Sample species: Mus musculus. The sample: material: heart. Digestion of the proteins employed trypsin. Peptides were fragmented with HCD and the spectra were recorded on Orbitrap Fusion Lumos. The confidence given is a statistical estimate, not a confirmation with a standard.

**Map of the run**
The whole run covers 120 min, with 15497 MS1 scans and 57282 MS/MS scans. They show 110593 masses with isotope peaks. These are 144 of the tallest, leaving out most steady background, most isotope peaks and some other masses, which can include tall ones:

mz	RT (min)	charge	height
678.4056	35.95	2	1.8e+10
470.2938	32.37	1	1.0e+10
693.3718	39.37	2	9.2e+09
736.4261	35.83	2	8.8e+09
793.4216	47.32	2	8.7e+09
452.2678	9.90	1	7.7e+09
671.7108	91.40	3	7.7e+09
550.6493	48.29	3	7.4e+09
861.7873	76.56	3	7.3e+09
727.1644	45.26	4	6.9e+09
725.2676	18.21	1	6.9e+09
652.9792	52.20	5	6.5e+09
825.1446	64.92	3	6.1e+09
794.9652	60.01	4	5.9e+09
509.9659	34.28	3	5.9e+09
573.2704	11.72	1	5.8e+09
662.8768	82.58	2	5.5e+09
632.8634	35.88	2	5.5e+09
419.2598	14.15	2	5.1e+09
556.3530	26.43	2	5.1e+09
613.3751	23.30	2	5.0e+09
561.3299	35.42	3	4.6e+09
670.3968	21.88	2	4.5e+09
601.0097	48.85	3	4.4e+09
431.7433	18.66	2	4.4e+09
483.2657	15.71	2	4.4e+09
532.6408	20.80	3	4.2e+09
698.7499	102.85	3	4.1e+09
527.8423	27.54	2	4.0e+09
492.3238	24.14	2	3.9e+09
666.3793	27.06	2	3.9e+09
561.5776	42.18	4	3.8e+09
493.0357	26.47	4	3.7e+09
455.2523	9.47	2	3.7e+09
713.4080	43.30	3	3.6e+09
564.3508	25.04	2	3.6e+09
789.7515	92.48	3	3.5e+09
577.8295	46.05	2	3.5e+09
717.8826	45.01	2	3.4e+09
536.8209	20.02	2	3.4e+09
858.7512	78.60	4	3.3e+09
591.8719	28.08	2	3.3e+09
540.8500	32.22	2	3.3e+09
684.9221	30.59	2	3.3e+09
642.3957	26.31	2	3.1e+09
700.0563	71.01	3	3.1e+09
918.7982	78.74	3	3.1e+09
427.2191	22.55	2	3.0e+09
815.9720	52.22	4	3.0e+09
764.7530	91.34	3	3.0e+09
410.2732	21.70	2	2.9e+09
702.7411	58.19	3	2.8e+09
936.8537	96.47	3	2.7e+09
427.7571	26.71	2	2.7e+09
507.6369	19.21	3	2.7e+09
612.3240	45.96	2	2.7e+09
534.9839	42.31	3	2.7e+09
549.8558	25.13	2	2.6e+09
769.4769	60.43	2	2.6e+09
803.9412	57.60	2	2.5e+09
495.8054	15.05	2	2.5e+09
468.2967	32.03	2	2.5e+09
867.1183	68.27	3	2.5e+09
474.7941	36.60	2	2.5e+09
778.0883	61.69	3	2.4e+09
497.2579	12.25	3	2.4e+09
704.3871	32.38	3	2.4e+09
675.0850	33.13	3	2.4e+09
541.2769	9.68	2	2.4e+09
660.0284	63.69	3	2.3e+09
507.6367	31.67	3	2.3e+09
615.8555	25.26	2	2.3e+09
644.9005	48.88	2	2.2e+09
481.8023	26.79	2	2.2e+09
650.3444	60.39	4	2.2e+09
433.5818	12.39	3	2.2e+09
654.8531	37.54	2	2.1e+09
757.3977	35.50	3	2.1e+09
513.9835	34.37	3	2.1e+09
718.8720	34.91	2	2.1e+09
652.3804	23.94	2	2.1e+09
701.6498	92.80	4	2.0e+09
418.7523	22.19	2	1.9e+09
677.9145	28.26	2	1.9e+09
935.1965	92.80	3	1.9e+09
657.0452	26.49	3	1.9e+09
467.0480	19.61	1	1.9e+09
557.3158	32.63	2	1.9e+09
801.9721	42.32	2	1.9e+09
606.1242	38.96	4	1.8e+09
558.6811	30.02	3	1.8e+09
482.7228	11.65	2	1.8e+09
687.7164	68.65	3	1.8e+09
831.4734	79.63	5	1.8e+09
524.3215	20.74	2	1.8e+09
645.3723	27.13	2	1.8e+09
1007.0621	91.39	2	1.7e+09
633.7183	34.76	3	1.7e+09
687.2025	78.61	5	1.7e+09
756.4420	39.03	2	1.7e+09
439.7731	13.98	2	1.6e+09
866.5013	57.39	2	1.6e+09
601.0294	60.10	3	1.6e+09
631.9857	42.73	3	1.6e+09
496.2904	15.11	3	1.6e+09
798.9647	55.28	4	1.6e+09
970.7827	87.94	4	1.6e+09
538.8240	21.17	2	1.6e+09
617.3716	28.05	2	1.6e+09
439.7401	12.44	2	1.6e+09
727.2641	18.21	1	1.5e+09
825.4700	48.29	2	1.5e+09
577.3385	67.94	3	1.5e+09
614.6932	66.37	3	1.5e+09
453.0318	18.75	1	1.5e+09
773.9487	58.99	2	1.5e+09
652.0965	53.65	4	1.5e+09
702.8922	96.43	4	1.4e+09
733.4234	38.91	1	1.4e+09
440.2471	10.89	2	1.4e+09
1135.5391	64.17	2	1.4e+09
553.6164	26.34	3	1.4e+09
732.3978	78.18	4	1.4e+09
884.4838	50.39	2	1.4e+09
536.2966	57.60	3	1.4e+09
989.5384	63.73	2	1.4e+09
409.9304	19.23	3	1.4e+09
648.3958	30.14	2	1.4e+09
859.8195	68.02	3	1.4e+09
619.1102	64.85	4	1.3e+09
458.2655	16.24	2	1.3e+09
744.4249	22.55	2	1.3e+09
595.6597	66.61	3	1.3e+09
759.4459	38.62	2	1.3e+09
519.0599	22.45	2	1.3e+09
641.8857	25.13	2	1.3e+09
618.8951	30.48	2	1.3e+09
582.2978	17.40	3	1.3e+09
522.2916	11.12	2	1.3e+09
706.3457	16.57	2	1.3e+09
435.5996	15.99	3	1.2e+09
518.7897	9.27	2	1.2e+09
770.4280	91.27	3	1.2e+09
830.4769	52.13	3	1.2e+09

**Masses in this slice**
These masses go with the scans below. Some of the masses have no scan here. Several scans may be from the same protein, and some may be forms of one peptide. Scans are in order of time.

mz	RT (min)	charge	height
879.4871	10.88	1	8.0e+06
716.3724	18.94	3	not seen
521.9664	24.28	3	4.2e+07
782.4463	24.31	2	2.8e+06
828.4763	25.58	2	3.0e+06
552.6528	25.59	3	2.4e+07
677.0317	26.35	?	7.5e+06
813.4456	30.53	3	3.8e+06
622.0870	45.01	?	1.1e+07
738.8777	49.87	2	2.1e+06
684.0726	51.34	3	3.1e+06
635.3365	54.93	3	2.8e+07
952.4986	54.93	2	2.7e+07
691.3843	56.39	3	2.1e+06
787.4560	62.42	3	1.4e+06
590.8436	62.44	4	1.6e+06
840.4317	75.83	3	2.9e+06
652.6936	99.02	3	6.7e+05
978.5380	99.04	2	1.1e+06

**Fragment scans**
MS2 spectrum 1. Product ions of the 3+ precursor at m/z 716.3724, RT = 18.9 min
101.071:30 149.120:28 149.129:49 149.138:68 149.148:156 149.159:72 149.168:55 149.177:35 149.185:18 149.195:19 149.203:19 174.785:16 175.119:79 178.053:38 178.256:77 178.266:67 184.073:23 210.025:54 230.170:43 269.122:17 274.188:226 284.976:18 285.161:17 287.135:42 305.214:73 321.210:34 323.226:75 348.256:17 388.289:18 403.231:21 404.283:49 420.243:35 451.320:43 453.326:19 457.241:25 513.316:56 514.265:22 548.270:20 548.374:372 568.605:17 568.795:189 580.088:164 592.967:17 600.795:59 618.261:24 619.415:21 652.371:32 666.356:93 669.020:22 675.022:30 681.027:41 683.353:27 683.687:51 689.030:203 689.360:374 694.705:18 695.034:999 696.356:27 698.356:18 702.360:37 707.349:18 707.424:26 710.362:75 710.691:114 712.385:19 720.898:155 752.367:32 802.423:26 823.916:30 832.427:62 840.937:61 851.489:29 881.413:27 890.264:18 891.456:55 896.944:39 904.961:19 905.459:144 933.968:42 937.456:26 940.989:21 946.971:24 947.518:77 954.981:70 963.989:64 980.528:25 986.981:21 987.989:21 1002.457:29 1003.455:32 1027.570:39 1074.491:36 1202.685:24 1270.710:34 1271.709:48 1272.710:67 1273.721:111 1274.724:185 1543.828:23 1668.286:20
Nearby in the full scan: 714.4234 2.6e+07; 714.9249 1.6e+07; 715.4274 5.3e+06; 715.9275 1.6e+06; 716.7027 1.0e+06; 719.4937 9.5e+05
Candidate sequences:
1) [TMTpro]-DRLEEVREHM[Oxidation]EEVR 0.90
Protein: Apolipoprotein E (Apoe, P08226)
Ion assignments: 175.12 [y1]; 274.19 [y2]; 305.21 [tag ion]; 403.23 [y3]; 420.24 [b1]; 514.27 [y4-H2O]; 568.80 [y9-CH4SO++]; 600.80 [y9++]; 695.03 [parent-CH4SO+++]; 710.36 [parent-H2O+++]; 710.69 [parent-NH3+++]; 752.37 [y6-CH4SO]; 881.41 [y7-CH4SO]; 937.46 [b12++]; 947.52 [b5]; 986.98 [b13++]; 1202.69 [b7]

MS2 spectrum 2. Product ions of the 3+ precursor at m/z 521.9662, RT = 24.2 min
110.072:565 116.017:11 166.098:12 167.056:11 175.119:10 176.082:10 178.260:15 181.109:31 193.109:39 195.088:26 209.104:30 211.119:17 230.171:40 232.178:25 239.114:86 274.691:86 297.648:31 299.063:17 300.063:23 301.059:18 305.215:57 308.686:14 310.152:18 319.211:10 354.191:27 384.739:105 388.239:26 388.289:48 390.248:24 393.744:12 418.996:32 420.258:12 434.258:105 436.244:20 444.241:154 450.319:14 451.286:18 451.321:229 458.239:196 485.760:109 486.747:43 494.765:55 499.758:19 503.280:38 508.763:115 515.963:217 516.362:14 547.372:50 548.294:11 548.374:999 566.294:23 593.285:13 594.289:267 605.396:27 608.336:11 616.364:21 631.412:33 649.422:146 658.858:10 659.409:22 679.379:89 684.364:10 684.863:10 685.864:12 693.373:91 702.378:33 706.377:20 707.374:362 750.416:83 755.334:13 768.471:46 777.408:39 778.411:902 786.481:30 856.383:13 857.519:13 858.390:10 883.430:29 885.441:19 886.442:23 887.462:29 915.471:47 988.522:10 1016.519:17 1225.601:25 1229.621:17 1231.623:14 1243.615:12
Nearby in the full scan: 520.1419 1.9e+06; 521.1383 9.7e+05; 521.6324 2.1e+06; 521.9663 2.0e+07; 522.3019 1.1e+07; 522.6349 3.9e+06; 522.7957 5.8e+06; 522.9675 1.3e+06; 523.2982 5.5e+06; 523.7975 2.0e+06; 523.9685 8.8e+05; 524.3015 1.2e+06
Candidate sequences:
1) [TMTpro]-EC[Carbamidomethyl]LAHTPK[TMTpro] 0.99
Protein: Glutathione S-transferase omega-1 (Gsto1, O09131)
Ion assignments: 110.07 [imm(H)]; 181.11 [internal-AH-CO]; 209.10 [internal-AH]; 211.12 [internal-HT-CO]; 239.11 [internal-HT]; 274.69 [y2++]; 305.22 [tag ion]; 310.15 [internal-AHT]; 384.74 [y4-H2O++]; 393.74 [y4++]; 420.26 [y5-H2O++]; 434.26 [b1]; 451.32 [y1]; 458.24 [b5++]; 499.76 [b6-H2O++]; 508.76 [b6++]; 515.96 [parent-H2O+++]; 548.37 [y2]; 566.29 [a2]; 594.29 [b2]; 631.41 [y3-H2O]; 649.42 [y3]; 679.38 [a3]; 707.37 [b3]; 750.42 [a4]; 768.47 [y4-H2O]; 778.41 [b4]; 786.48 [y4]; 857.52 [y5]; 915.47 [b5]; 988.52 [a6]; 1016.52 [b6]

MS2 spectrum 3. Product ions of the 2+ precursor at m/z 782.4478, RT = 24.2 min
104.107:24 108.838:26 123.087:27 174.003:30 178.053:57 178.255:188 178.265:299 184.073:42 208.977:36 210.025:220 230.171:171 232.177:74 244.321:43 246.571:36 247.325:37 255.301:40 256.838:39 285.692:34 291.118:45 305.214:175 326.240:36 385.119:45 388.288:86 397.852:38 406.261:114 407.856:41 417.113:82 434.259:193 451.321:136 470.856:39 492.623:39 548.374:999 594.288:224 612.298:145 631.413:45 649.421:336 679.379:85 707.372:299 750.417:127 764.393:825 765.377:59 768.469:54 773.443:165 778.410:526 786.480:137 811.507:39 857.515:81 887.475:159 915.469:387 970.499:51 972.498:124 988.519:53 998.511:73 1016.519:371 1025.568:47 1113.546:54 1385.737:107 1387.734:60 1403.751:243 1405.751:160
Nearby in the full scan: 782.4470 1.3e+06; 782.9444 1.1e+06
The same neutral mass as scan 2, at another charge and at about the same time. Recurring here: scan 2's b4, b5, b6, y1, y2, y3, y4 and y5.
Candidate sequences:
1) [TMTpro]-EC[Carbamidomethyl]LAHTPK[TMTpro] 0.99
Protein: Glutathione S-transferase omega-1 (Gsto1, O09131)
Ion assignments: 305.21 [tag ion]; 406.26 [a1]; 434.26 [b1]; 451.32 [y1]; 548.37 [y2]; 594.29 [b2]; 631.41 [y3-H2O]; 649.42 [y3]; 679.38 [a3]; 707.37 [b3]; 750.42 [a4]; 768.47 [y4-H2O]; 773.44 [parent-H2O++]; 778.41 [b4]; 786.48 [y4]; 857.52 [y5]; 887.48 [a5]; 915.47 [b5]; 988.52 [a6]; 998.51 [b6-H2O]; 1016.52 [b6]

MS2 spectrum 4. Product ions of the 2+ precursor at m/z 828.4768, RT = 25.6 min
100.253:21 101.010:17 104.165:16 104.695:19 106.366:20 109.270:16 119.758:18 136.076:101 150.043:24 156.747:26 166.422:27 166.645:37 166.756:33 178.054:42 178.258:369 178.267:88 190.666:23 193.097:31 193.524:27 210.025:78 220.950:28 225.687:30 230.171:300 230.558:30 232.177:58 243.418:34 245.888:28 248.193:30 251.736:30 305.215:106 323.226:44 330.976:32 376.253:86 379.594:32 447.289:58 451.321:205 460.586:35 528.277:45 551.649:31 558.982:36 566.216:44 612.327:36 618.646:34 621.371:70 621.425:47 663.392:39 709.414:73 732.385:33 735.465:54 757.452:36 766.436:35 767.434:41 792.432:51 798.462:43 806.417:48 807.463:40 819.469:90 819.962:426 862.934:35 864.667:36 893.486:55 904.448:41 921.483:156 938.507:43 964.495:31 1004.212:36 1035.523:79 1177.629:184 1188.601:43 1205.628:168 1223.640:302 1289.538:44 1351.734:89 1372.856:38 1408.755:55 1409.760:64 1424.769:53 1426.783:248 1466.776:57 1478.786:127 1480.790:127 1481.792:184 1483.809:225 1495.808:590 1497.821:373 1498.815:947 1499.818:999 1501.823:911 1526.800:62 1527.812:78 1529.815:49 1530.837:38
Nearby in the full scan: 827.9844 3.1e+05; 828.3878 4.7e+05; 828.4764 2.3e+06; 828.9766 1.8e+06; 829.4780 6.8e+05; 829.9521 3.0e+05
Candidate sequences:
1) [TMTpro]-AMREENGLK[TMTpro] 0.90
Protein: Glutamine synthetase (Glul, P15105)
Ion assignments: 305.22 [tag ion]; 376.25 [b1]; 451.32 [y1]; 621.43 [y3]; 663.39 [b3]; 735.47 [y4]; 792.43 [b4]; 819.47 [parent-H2O++]; 819.96 [parent-NH3++]; 893.49 [a5]; 904.45 [b5-NH3]; 921.48 [b5]; 1035.52 [b6]; 1177.63 [a8]; 1188.60 [b8-NH3]; 1205.63 [b8]

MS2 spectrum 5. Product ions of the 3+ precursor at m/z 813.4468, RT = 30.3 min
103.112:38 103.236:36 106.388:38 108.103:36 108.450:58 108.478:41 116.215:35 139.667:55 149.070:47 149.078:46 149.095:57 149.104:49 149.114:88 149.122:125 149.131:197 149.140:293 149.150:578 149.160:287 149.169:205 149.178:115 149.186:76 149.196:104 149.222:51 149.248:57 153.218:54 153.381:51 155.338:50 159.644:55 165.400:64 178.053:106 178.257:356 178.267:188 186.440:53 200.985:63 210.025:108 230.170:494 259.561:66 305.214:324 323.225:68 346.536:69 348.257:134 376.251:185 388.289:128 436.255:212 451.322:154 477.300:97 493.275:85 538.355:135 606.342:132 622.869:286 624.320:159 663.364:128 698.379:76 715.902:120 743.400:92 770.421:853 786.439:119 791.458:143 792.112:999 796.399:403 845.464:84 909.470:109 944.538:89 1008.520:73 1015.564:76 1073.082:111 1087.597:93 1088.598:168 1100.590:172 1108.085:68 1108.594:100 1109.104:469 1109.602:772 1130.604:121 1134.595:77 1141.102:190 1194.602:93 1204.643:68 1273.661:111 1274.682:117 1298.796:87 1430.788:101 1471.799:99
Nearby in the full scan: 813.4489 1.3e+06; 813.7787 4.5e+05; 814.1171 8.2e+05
Candidate sequences:
1) [TMTpro]-ATEGM[Oxidation]VVADK[TMTpro]NC[Carbamidomethyl]SK[TMTpro] 0.90
Protein: Proteasome subunit beta type-7 (Psmb7, P70195)
Ion assignments: 305.21 [tag ion]; 348.26 [a1]; 376.25 [b1]; 451.32 [y1]; 477.30 [b2]; 538.36 [y2]; 606.34 [b3]; 622.87 [y5++]; 663.36 [b4]; 698.38 [y3]; 715.90 [y7++]; 792.11 [parent-CH4SO+++]; 845.46 [b6-CH4SO]; 909.47 [b6]; 944.54 [b7-CH4SO]; 1130.60 [b9-CH4SO]; 1194.60 [b9]; 1430.79 [y7]

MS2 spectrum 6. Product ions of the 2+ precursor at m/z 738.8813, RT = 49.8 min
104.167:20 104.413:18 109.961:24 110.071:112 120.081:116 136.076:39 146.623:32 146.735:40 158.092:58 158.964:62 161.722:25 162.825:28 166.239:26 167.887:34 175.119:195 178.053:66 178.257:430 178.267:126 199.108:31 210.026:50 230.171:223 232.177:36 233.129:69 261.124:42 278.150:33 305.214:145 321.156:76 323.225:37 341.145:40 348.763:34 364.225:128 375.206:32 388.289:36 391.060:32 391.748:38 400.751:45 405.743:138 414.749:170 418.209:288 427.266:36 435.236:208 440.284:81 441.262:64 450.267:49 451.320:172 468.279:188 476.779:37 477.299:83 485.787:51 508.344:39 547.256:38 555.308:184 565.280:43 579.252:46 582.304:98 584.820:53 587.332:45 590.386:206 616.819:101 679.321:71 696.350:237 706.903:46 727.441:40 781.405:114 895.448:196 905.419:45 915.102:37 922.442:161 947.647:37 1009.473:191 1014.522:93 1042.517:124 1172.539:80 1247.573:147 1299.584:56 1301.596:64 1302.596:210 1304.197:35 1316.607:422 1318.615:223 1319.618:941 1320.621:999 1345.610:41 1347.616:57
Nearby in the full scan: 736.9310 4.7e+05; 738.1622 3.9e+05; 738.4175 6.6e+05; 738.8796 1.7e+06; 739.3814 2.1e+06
Candidate sequences:
1) [TMTpro]-YSPENFPYR 0.90
Protein: Tubulin-specific chaperone cofactor E-like protein (Tbcel, Q8C5W3)
Ion assignments: 120.08 [imm(F)]; 136.08 [imm(Y)]; 158.09 [y1-NH3]; 175.12 [y1]; 305.21 [tag ion]; 321.16 [y2-NH3]; 341.15 [internal-PEN]; 418.21 [y3-NH3]; 435.24 [y3]; 440.28 [a1]; 468.28 [b1]; 555.31 [b2]; 565.28 [y4-NH3]; 582.30 [y4]; 679.32 [y5-NH3]; 696.35 [y5]; 781.41 [b4]; 895.45 [b5]; 905.42 [y7-NH3]; 922.44 [y7]; 1009.47 [y8]; 1014.52 [a6]; 1042.52 [b6]

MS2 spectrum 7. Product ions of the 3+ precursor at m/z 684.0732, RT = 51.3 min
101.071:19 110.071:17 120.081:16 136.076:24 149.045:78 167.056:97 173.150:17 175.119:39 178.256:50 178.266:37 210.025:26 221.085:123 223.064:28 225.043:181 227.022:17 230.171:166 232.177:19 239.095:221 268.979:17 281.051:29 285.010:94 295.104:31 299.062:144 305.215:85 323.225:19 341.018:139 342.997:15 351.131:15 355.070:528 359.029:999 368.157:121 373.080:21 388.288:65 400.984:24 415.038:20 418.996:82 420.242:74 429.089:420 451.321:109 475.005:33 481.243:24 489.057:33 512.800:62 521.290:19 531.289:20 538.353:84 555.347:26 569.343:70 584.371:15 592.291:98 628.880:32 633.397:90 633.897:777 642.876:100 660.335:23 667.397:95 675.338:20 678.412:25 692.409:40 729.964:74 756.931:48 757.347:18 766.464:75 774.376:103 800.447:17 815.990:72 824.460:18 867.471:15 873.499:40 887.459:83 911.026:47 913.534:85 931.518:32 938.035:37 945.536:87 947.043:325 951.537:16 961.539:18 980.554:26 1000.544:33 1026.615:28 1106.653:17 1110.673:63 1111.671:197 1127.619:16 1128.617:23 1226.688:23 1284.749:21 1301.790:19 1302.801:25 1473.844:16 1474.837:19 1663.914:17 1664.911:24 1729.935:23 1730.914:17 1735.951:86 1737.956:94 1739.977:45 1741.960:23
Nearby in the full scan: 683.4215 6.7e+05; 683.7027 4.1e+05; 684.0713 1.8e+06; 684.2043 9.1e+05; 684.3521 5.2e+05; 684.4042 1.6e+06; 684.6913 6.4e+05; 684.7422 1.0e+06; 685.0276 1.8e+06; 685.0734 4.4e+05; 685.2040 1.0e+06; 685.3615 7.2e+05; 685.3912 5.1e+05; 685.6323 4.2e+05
Candidate sequences:
1) [TMTpro]-DGDK[TMTpro]IFVESK[TMTpro] 0.90
Protein: Tubulin-specific chaperone cofactor E-like protein (Tbcel, Q8C5W3)
Ion assignments: 120.08 [imm(F)]; 305.22 [tag ion]; 420.24 [b1]; 451.32 [y1]; 512.80 [b4++]; 538.35 [y2]; 569.34 [b5++]; 592.29 [b3]; 642.88 [b6++]; 667.40 [y3]; 692.41 [b7++]; 729.96 [y7++]; 756.93 [b8++]; 766.46 [y4]; 800.45 [b9++]; 815.99 [y9++]; 913.53 [y5]; 1026.62 [y6]; 1284.75 [b6]

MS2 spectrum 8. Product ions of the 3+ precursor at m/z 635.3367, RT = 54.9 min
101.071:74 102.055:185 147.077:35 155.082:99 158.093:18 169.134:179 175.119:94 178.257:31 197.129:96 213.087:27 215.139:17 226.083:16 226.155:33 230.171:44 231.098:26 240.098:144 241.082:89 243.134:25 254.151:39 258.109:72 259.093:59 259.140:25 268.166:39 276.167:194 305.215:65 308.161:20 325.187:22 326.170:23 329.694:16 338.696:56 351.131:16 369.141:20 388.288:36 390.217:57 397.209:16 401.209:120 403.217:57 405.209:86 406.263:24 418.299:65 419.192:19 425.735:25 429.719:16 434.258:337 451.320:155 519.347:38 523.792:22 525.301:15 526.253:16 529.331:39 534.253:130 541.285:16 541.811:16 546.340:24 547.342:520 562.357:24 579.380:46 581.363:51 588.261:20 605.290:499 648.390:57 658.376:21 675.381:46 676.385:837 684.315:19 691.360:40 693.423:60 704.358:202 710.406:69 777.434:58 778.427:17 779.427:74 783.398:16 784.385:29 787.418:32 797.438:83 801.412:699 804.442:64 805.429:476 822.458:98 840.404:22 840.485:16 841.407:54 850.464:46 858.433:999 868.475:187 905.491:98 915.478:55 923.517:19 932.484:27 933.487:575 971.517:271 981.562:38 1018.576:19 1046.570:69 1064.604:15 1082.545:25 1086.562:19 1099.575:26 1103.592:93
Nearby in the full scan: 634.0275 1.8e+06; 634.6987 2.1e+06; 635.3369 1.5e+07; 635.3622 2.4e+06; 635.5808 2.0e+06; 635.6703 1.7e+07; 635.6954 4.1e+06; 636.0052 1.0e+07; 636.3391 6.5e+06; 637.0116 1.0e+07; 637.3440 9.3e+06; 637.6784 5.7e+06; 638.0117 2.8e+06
Candidate sequences:
1) [TMTpro]-ELEEQLGPVAEETR 0.99
Protein: Apolipoprotein E (Apoe, P08226)
Ion assignments: 101.07 [imm(Q)]; 102.06 [imm(E)]; 155.08 [internal-GP]; 158.09 [y1-NH3]; 169.13 [internal-PV-CO]; 175.12 [y1]; 197.13 [internal-PV]; 213.09 [internal-ET-H2O]; 215.14 [internal-LE-CO]; 231.10 [internal-ET]; 240.10 [internal-EQ-H2O]; 241.08 [internal-EE-H2O]; 243.13 [internal-LE]; 254.15 [internal-GPV]; 258.11 [internal-EQ]; 259.09 [internal-EE]; 259.14 [y2-NH3]; 268.17 [internal-LGP]; 276.17 [y2]; 305.22 [tag ion]; 325.19 [internal-GPVA]; 397.21 [internal-PVAE]; 401.21 [y7++]; 405.21 [y3]; 406.26 [a1]; 429.72 [y8++]; 434.26 [b1]; 519.35 [a2]; 526.25 [internal-PVAEE]; 529.33 [b2-H2O]; 534.25 [y4]; 541.29 [y10-H2O++]; 547.34 [b2]; 588.26 [y5-NH3]; 605.29 [y5]; 648.39 [a3]; 658.38 [b3-H2O]; 676.39 [b3]; 704.36 [y6]; 777.43 [a4]; 783.40 [y7-H2O]; 784.39 [y7-NH3]; 787.42 [b4-H2O]; 801.41 [y7]; 805.43 [b4]; 841.41 [y8-NH3]; 858.43 [y8]; 905.49 [a5]; 915.48 [b5-H2O]; 933.49 [b5]; 971.52 [y9]; 1018.58 [a6]; 1046.57 [b6]; 1082.55 [y10-NH3]; 1086.56 [b7-NH3]; 1099.58 [y10]; 1103.59 [b7]
Looks chimeric with: [TMTpro]-LYESALTENQK[TMTpro] (3+), giving 451.32 [y1]; 579.38 [y2]; 581.36 [b2]; 693.42 [y3]; 710.41 [b3]; 797.44 [b4]; 868.48 [b5]; 923.52 [y5]; 981.56 [b6]

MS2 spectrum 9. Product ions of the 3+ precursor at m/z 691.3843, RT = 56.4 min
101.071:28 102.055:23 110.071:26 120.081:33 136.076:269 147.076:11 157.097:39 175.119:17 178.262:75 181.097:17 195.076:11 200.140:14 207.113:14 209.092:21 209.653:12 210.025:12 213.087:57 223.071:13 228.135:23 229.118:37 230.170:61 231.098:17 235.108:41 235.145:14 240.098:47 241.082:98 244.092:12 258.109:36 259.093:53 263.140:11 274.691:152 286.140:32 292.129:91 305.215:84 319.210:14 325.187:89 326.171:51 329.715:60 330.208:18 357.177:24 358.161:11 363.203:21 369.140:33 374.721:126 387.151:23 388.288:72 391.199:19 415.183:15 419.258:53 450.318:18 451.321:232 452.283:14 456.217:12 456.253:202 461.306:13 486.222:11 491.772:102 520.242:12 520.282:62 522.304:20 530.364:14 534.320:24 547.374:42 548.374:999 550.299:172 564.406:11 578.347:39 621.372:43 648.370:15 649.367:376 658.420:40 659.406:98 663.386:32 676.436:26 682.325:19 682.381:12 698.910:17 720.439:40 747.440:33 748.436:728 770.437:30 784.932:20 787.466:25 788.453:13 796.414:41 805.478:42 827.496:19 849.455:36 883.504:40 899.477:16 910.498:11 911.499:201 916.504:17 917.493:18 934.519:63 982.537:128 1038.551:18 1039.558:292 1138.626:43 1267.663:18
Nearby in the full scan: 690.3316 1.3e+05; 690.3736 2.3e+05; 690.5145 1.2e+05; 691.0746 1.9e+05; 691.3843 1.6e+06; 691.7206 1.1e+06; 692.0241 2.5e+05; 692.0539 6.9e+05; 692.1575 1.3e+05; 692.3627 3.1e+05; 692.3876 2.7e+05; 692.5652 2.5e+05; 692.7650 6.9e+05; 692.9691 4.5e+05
Candidate sequences:
1) [TMTpro]-NMVVYAGVEEQPK[TMTpro] 0.99
Protein: Proteasome activator complex subunit 4 (Psme4, Q5SSW2)
Ion assignments: 101.07 [imm(Q)]; 102.06 [imm(E)]; 136.08 [imm(Y)]; 157.10 [internal-GV]; 207.11 [internal-YA-CO]; 228.14 [internal-AGV]; 229.12 [internal-VE]; 231.10 [internal-EE-CO]; 235.11 [internal-YA]; 235.15 [internal-VY-CO]; 240.10 [internal-EQ-H2O]; 241.08 [internal-EE-H2O]; 258.11 [internal-EQ]; 259.09 [internal-EE]; 263.14 [internal-VY]; 274.69 [y2++]; 286.14 [internal-GVE]; 292.13 [internal-YAG]; 305.22 [tag ion]; 330.21 [y3-NH3++]; 357.18 [internal-AGVE]; 358.16 [internal-VEE]; 369.14 [internal-EEQ-H2O]; 387.15 [internal-EEQ]; 391.20 [internal-VYAG]; 415.18 [internal-GVEE]; 419.26 [b1]; 451.32 [y1]; 486.22 [internal-VEEQ]; 522.30 [a2]; 530.36 [y2-H2O]; 548.37 [y2]; 550.30 [b2]; 621.37 [a3]; 649.37 [b3]; 658.42 [y3-H2O]; 659.41 [y3-NH3]; 676.44 [y3]; 720.44 [a4]; 748.44 [b4]; 787.47 [y4-H2O]; 788.45 [y4-NH3]; 805.48 [y4]; 883.50 [a5]; 911.50 [b5]; 916.50 [y5-H2O]; 917.49 [y5-NH3]; 934.52 [y5]; 982.54 [b6]; 1039.56 [b7]; 1138.63 [b8]; 1267.66 [b9]

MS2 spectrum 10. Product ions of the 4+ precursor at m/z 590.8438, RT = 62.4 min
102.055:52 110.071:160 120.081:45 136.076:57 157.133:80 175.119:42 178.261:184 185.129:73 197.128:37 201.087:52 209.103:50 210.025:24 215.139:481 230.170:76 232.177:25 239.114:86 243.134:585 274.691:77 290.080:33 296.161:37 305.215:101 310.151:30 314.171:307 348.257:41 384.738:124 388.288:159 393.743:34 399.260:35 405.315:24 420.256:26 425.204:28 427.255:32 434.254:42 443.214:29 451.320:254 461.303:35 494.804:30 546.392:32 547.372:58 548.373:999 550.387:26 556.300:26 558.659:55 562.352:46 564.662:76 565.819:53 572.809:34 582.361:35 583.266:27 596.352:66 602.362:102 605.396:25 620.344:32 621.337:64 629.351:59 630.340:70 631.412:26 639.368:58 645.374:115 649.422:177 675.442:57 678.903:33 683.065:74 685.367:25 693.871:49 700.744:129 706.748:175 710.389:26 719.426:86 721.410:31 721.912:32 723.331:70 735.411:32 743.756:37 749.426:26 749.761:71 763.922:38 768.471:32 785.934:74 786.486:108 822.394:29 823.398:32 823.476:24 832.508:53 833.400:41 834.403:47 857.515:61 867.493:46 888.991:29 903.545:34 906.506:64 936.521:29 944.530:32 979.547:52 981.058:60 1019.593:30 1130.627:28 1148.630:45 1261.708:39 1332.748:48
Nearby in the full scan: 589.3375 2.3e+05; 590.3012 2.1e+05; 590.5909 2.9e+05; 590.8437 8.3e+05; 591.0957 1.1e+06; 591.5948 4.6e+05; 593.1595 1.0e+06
Against scan 3, the neutral mass is about 796.47 Da heavier. Shared peaks include scan 3's y1, y2, y3, y4 and y5.
Candidate sequences:
1) LEALELK[TMTpro]EC[Carbamidomethyl]LAHTPK[TMTpro] 0.99
Protein: Glutathione S-transferase omega-1 (Gsto1, O09131)
Ion assignments: 102.06 [imm(E)]; 110.07 [imm(H)]; 157.13 [internal-AL-CO]; 185.13 [internal-AL]; 201.09 [internal-EA]; 209.10 [internal-AH]; 215.14 [a2]; 239.11 [internal-HT]; 243.13 [b2]; 274.69 [y2++]; 290.08 [internal-EC[Carbamidomethyl]]; 296.16 [b3-H2O]; 305.22 [tag ion]; 310.15 [internal-AHT]; 314.17 [b3]; 384.74 [y4-H2O++]; 393.74 [y4++]; 399.26 [a4]; 420.26 [y5-H2O++]; 427.26 [b4]; 443.21 [internal-EALE]; 451.32 [y1]; 546.39 [internal-LK[TMTpro]]; 548.37 [y2]; 556.30 [b5]; 562.35 [internal-K[TMTpro]E]; 564.66 [y9+++]; 565.82 [y7++]; 602.36 [y10+++]; 621.34 [y8-H2O++]; 630.34 [y8++]; 631.41 [y3-H2O]; 645.37 [y11+++]; 649.42 [y3]; 683.07 [y12+++]; 706.75 [y13+++]; 749.76 [y14+++]; 768.47 [y4-H2O]; 786.49 [y4]; 857.52 [y5]; 1130.63 [y7]

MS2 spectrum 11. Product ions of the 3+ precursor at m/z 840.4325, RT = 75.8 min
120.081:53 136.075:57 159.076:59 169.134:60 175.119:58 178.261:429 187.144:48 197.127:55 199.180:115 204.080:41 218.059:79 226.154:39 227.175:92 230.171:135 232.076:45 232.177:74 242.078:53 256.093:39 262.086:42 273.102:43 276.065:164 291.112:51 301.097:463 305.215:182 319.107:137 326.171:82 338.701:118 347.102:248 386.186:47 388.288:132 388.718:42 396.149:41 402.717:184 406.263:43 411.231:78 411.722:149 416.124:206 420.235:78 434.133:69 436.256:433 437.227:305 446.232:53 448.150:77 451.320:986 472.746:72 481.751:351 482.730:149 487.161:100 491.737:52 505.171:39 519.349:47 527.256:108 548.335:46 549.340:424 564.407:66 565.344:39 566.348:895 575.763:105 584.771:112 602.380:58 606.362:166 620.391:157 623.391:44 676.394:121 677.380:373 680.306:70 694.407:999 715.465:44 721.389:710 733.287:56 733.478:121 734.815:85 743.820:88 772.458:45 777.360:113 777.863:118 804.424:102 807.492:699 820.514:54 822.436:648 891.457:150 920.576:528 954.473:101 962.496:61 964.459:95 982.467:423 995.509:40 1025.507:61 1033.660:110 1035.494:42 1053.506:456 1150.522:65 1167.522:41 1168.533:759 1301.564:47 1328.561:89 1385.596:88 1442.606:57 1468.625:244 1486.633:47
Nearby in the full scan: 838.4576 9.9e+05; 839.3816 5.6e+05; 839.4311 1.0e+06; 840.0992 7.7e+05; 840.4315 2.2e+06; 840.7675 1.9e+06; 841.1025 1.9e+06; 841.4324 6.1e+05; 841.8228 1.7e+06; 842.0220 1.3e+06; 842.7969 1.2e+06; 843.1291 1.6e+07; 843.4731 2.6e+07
Candidate sequences:
1) [TMTpro]-MLGDTC[Carbamidomethyl]ADC[Carbamidomethyl]GTILLQDK[TMTpro] 0.99
Protein: Protein ZNRD2 (Znrd2, P56873)
Ion assignments: 159.08 [internal-GT]; 199.18 [internal-IL-CO]; 204.08 [internal-C[Carbamidomethyl]A-CO]; 218.06 [internal-C[Carbamidomethyl]G]; 227.18 [internal-IL]; 232.08 [internal-C[Carbamidomethyl]A]; 262.09 [internal-TC[Carbamidomethyl]]; 276.07 [internal-DC[Carbamidomethyl]]; 301.10 [internal-C[Carbamidomethyl]GT-H2O]; 305.22 [tag ion]; 319.11 [internal-C[Carbamidomethyl]GT]; 338.70 [y3-H2O++]; 347.10 [internal-C[Carbamidomethyl]AD]; 434.13 [internal-GDTC[Carbamidomethyl]]; 436.26 [b1]; 448.15 [internal-DTC[Carbamidomethyl]A]; 451.32 [y1]; 548.34 [y2-H2O]; 549.34 [b2]; 566.35 [y2]; 606.36 [b3]; 676.39 [y3-H2O]; 677.38 [y3-NH3]; 694.41 [y3]; 721.39 [b4]; 804.42 [b5-H2O]; 807.49 [y4]; 822.44 [b5]; 920.58 [y5]; 954.47 [a6]; 964.46 [b6-H2O]; 982.47 [b6]; 1025.51 [a7]; 1033.66 [y6]; 1035.49 [b7-H2O]; 1053.51 [b7]; 1150.52 [b8-H2O]; 1168.53 [b8]; 1328.56 [b9]; 1385.60 [b10]; 1468.63 [b11-H2O]; 1486.63 [b11]

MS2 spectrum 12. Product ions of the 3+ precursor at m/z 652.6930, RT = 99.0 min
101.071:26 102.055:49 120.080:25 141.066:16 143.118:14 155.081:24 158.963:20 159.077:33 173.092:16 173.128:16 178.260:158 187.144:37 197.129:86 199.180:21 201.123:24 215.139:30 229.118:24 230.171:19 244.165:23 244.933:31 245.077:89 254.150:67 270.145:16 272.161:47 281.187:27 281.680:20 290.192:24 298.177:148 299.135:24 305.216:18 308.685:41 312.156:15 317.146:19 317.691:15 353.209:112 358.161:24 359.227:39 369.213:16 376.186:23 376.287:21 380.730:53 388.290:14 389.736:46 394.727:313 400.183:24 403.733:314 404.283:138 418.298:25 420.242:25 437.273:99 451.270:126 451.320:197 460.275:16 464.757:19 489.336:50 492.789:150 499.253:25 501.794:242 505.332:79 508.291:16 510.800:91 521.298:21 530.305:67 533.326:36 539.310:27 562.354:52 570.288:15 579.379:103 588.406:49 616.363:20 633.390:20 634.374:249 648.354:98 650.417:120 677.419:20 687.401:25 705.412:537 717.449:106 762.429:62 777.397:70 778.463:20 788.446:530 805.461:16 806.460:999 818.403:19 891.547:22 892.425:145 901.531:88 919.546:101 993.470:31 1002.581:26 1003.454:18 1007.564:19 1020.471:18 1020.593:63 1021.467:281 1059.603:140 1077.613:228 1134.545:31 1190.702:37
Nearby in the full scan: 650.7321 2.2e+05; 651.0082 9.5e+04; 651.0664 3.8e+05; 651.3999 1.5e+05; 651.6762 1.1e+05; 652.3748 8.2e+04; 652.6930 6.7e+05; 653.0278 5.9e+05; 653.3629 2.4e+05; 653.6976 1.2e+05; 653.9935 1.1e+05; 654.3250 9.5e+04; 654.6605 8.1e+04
Candidate sequences:
1) TSQTVATFLDELAQK[TMTpro] 0.90
Protein: Thimet oligopeptidase (Thop1, Q8C1A5)
Ion assignments: 101.07 [imm(Q)]; 102.06 [imm(E)]; 120.08 [imm(F)]; 281.68 [y2-NH3++]; 290.19 [y2++]; 299.14 [b3-H2O]; 305.22 [tag ion]; 317.15 [b3]; 400.18 [b4-H2O]; 451.32 [y1]; 499.25 [b5-H2O]; 562.35 [y2-NH3]; 570.29 [b6-H2O]; 579.38 [y2]; 633.39 [y3-NH3]; 650.42 [y3]; 818.40 [b8-H2O]; 1007.56 [y6]

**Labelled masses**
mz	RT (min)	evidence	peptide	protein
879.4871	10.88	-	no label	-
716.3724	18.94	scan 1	[TMTpro]-DRLEEVREHM[Oxidation]EEVR	Apoe
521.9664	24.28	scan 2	[TMTpro]-EC[Carbamidomethyl]LAHTPK[TMTpro]	Gsto1
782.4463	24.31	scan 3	[TMTpro]-EC[Carbamidomethyl]LAHTPK[TMTpro]	Gsto1
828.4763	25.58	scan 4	[TMTpro]-AMREENGLK[TMTpro]	Glul
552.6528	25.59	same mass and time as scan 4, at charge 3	[TMTpro]-AMREENGLK[TMTpro]	Glul
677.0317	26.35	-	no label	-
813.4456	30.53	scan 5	[TMTpro]-ATEGM[Oxidation]VVADK[TMTpro]NC[Carbamidomethyl]SK[TMTpro]	Psmb7
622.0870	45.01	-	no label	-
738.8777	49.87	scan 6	[TMTpro]-YSPENFPYR	Tbcel
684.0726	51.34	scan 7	[TMTpro]-DGDK[TMTpro]IFVESK[TMTpro]	Tbcel
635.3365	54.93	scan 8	[TMTpro]-ELEEQLGPVAEETR	Apoe
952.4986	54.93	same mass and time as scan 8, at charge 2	[TMTpro]-ELEEQLGPVAEETR	Apoe
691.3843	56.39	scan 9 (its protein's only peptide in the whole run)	[TMTpro]-NMVVYAGVEEQPK[TMTpro]	Psme4 (rests on one peptide)
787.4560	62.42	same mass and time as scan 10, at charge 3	LEALELK[TMTpro]EC[Carbamidomethyl]LAHTPK[TMTpro]	Gsto1
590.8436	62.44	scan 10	LEALELK[TMTpro]EC[Carbamidomethyl]LAHTPK[TMTpro]	Gsto1
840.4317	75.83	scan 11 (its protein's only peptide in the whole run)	[TMTpro]-MLGDTC[Carbamidomethyl]ADC[Carbamidomethyl]GTILLQDK[TMTpro]	Znrd2 (rests on one peptide)
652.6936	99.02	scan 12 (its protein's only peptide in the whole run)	TSQTVATFLDELAQK[TMTpro]	Thop1 (rests on one peptide)
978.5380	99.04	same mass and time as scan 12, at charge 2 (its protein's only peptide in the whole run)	TSQTVATFLDELAQK[TMTpro]	Thop1 (rests on one peptide)

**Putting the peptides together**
- Scans 1 and 8: 2 peptides of Apolipoprotein E (Apoe, P08226). These scans cover residues 87-100 and 237-250 of its 311 residues.
- Scans 2, 3 and 10: 2 peptides of Glutathione S-transferase omega-1 (Gsto1, O09131). These scans cover residues 183-197 of its 240 residues.
- Scans 6 and 7: 2 peptides of Tubulin-specific chaperone cofactor E-like protein (Tbcel, Q8C5W3). These scans cover residues 17-25 and 413-422 of its 424 residues.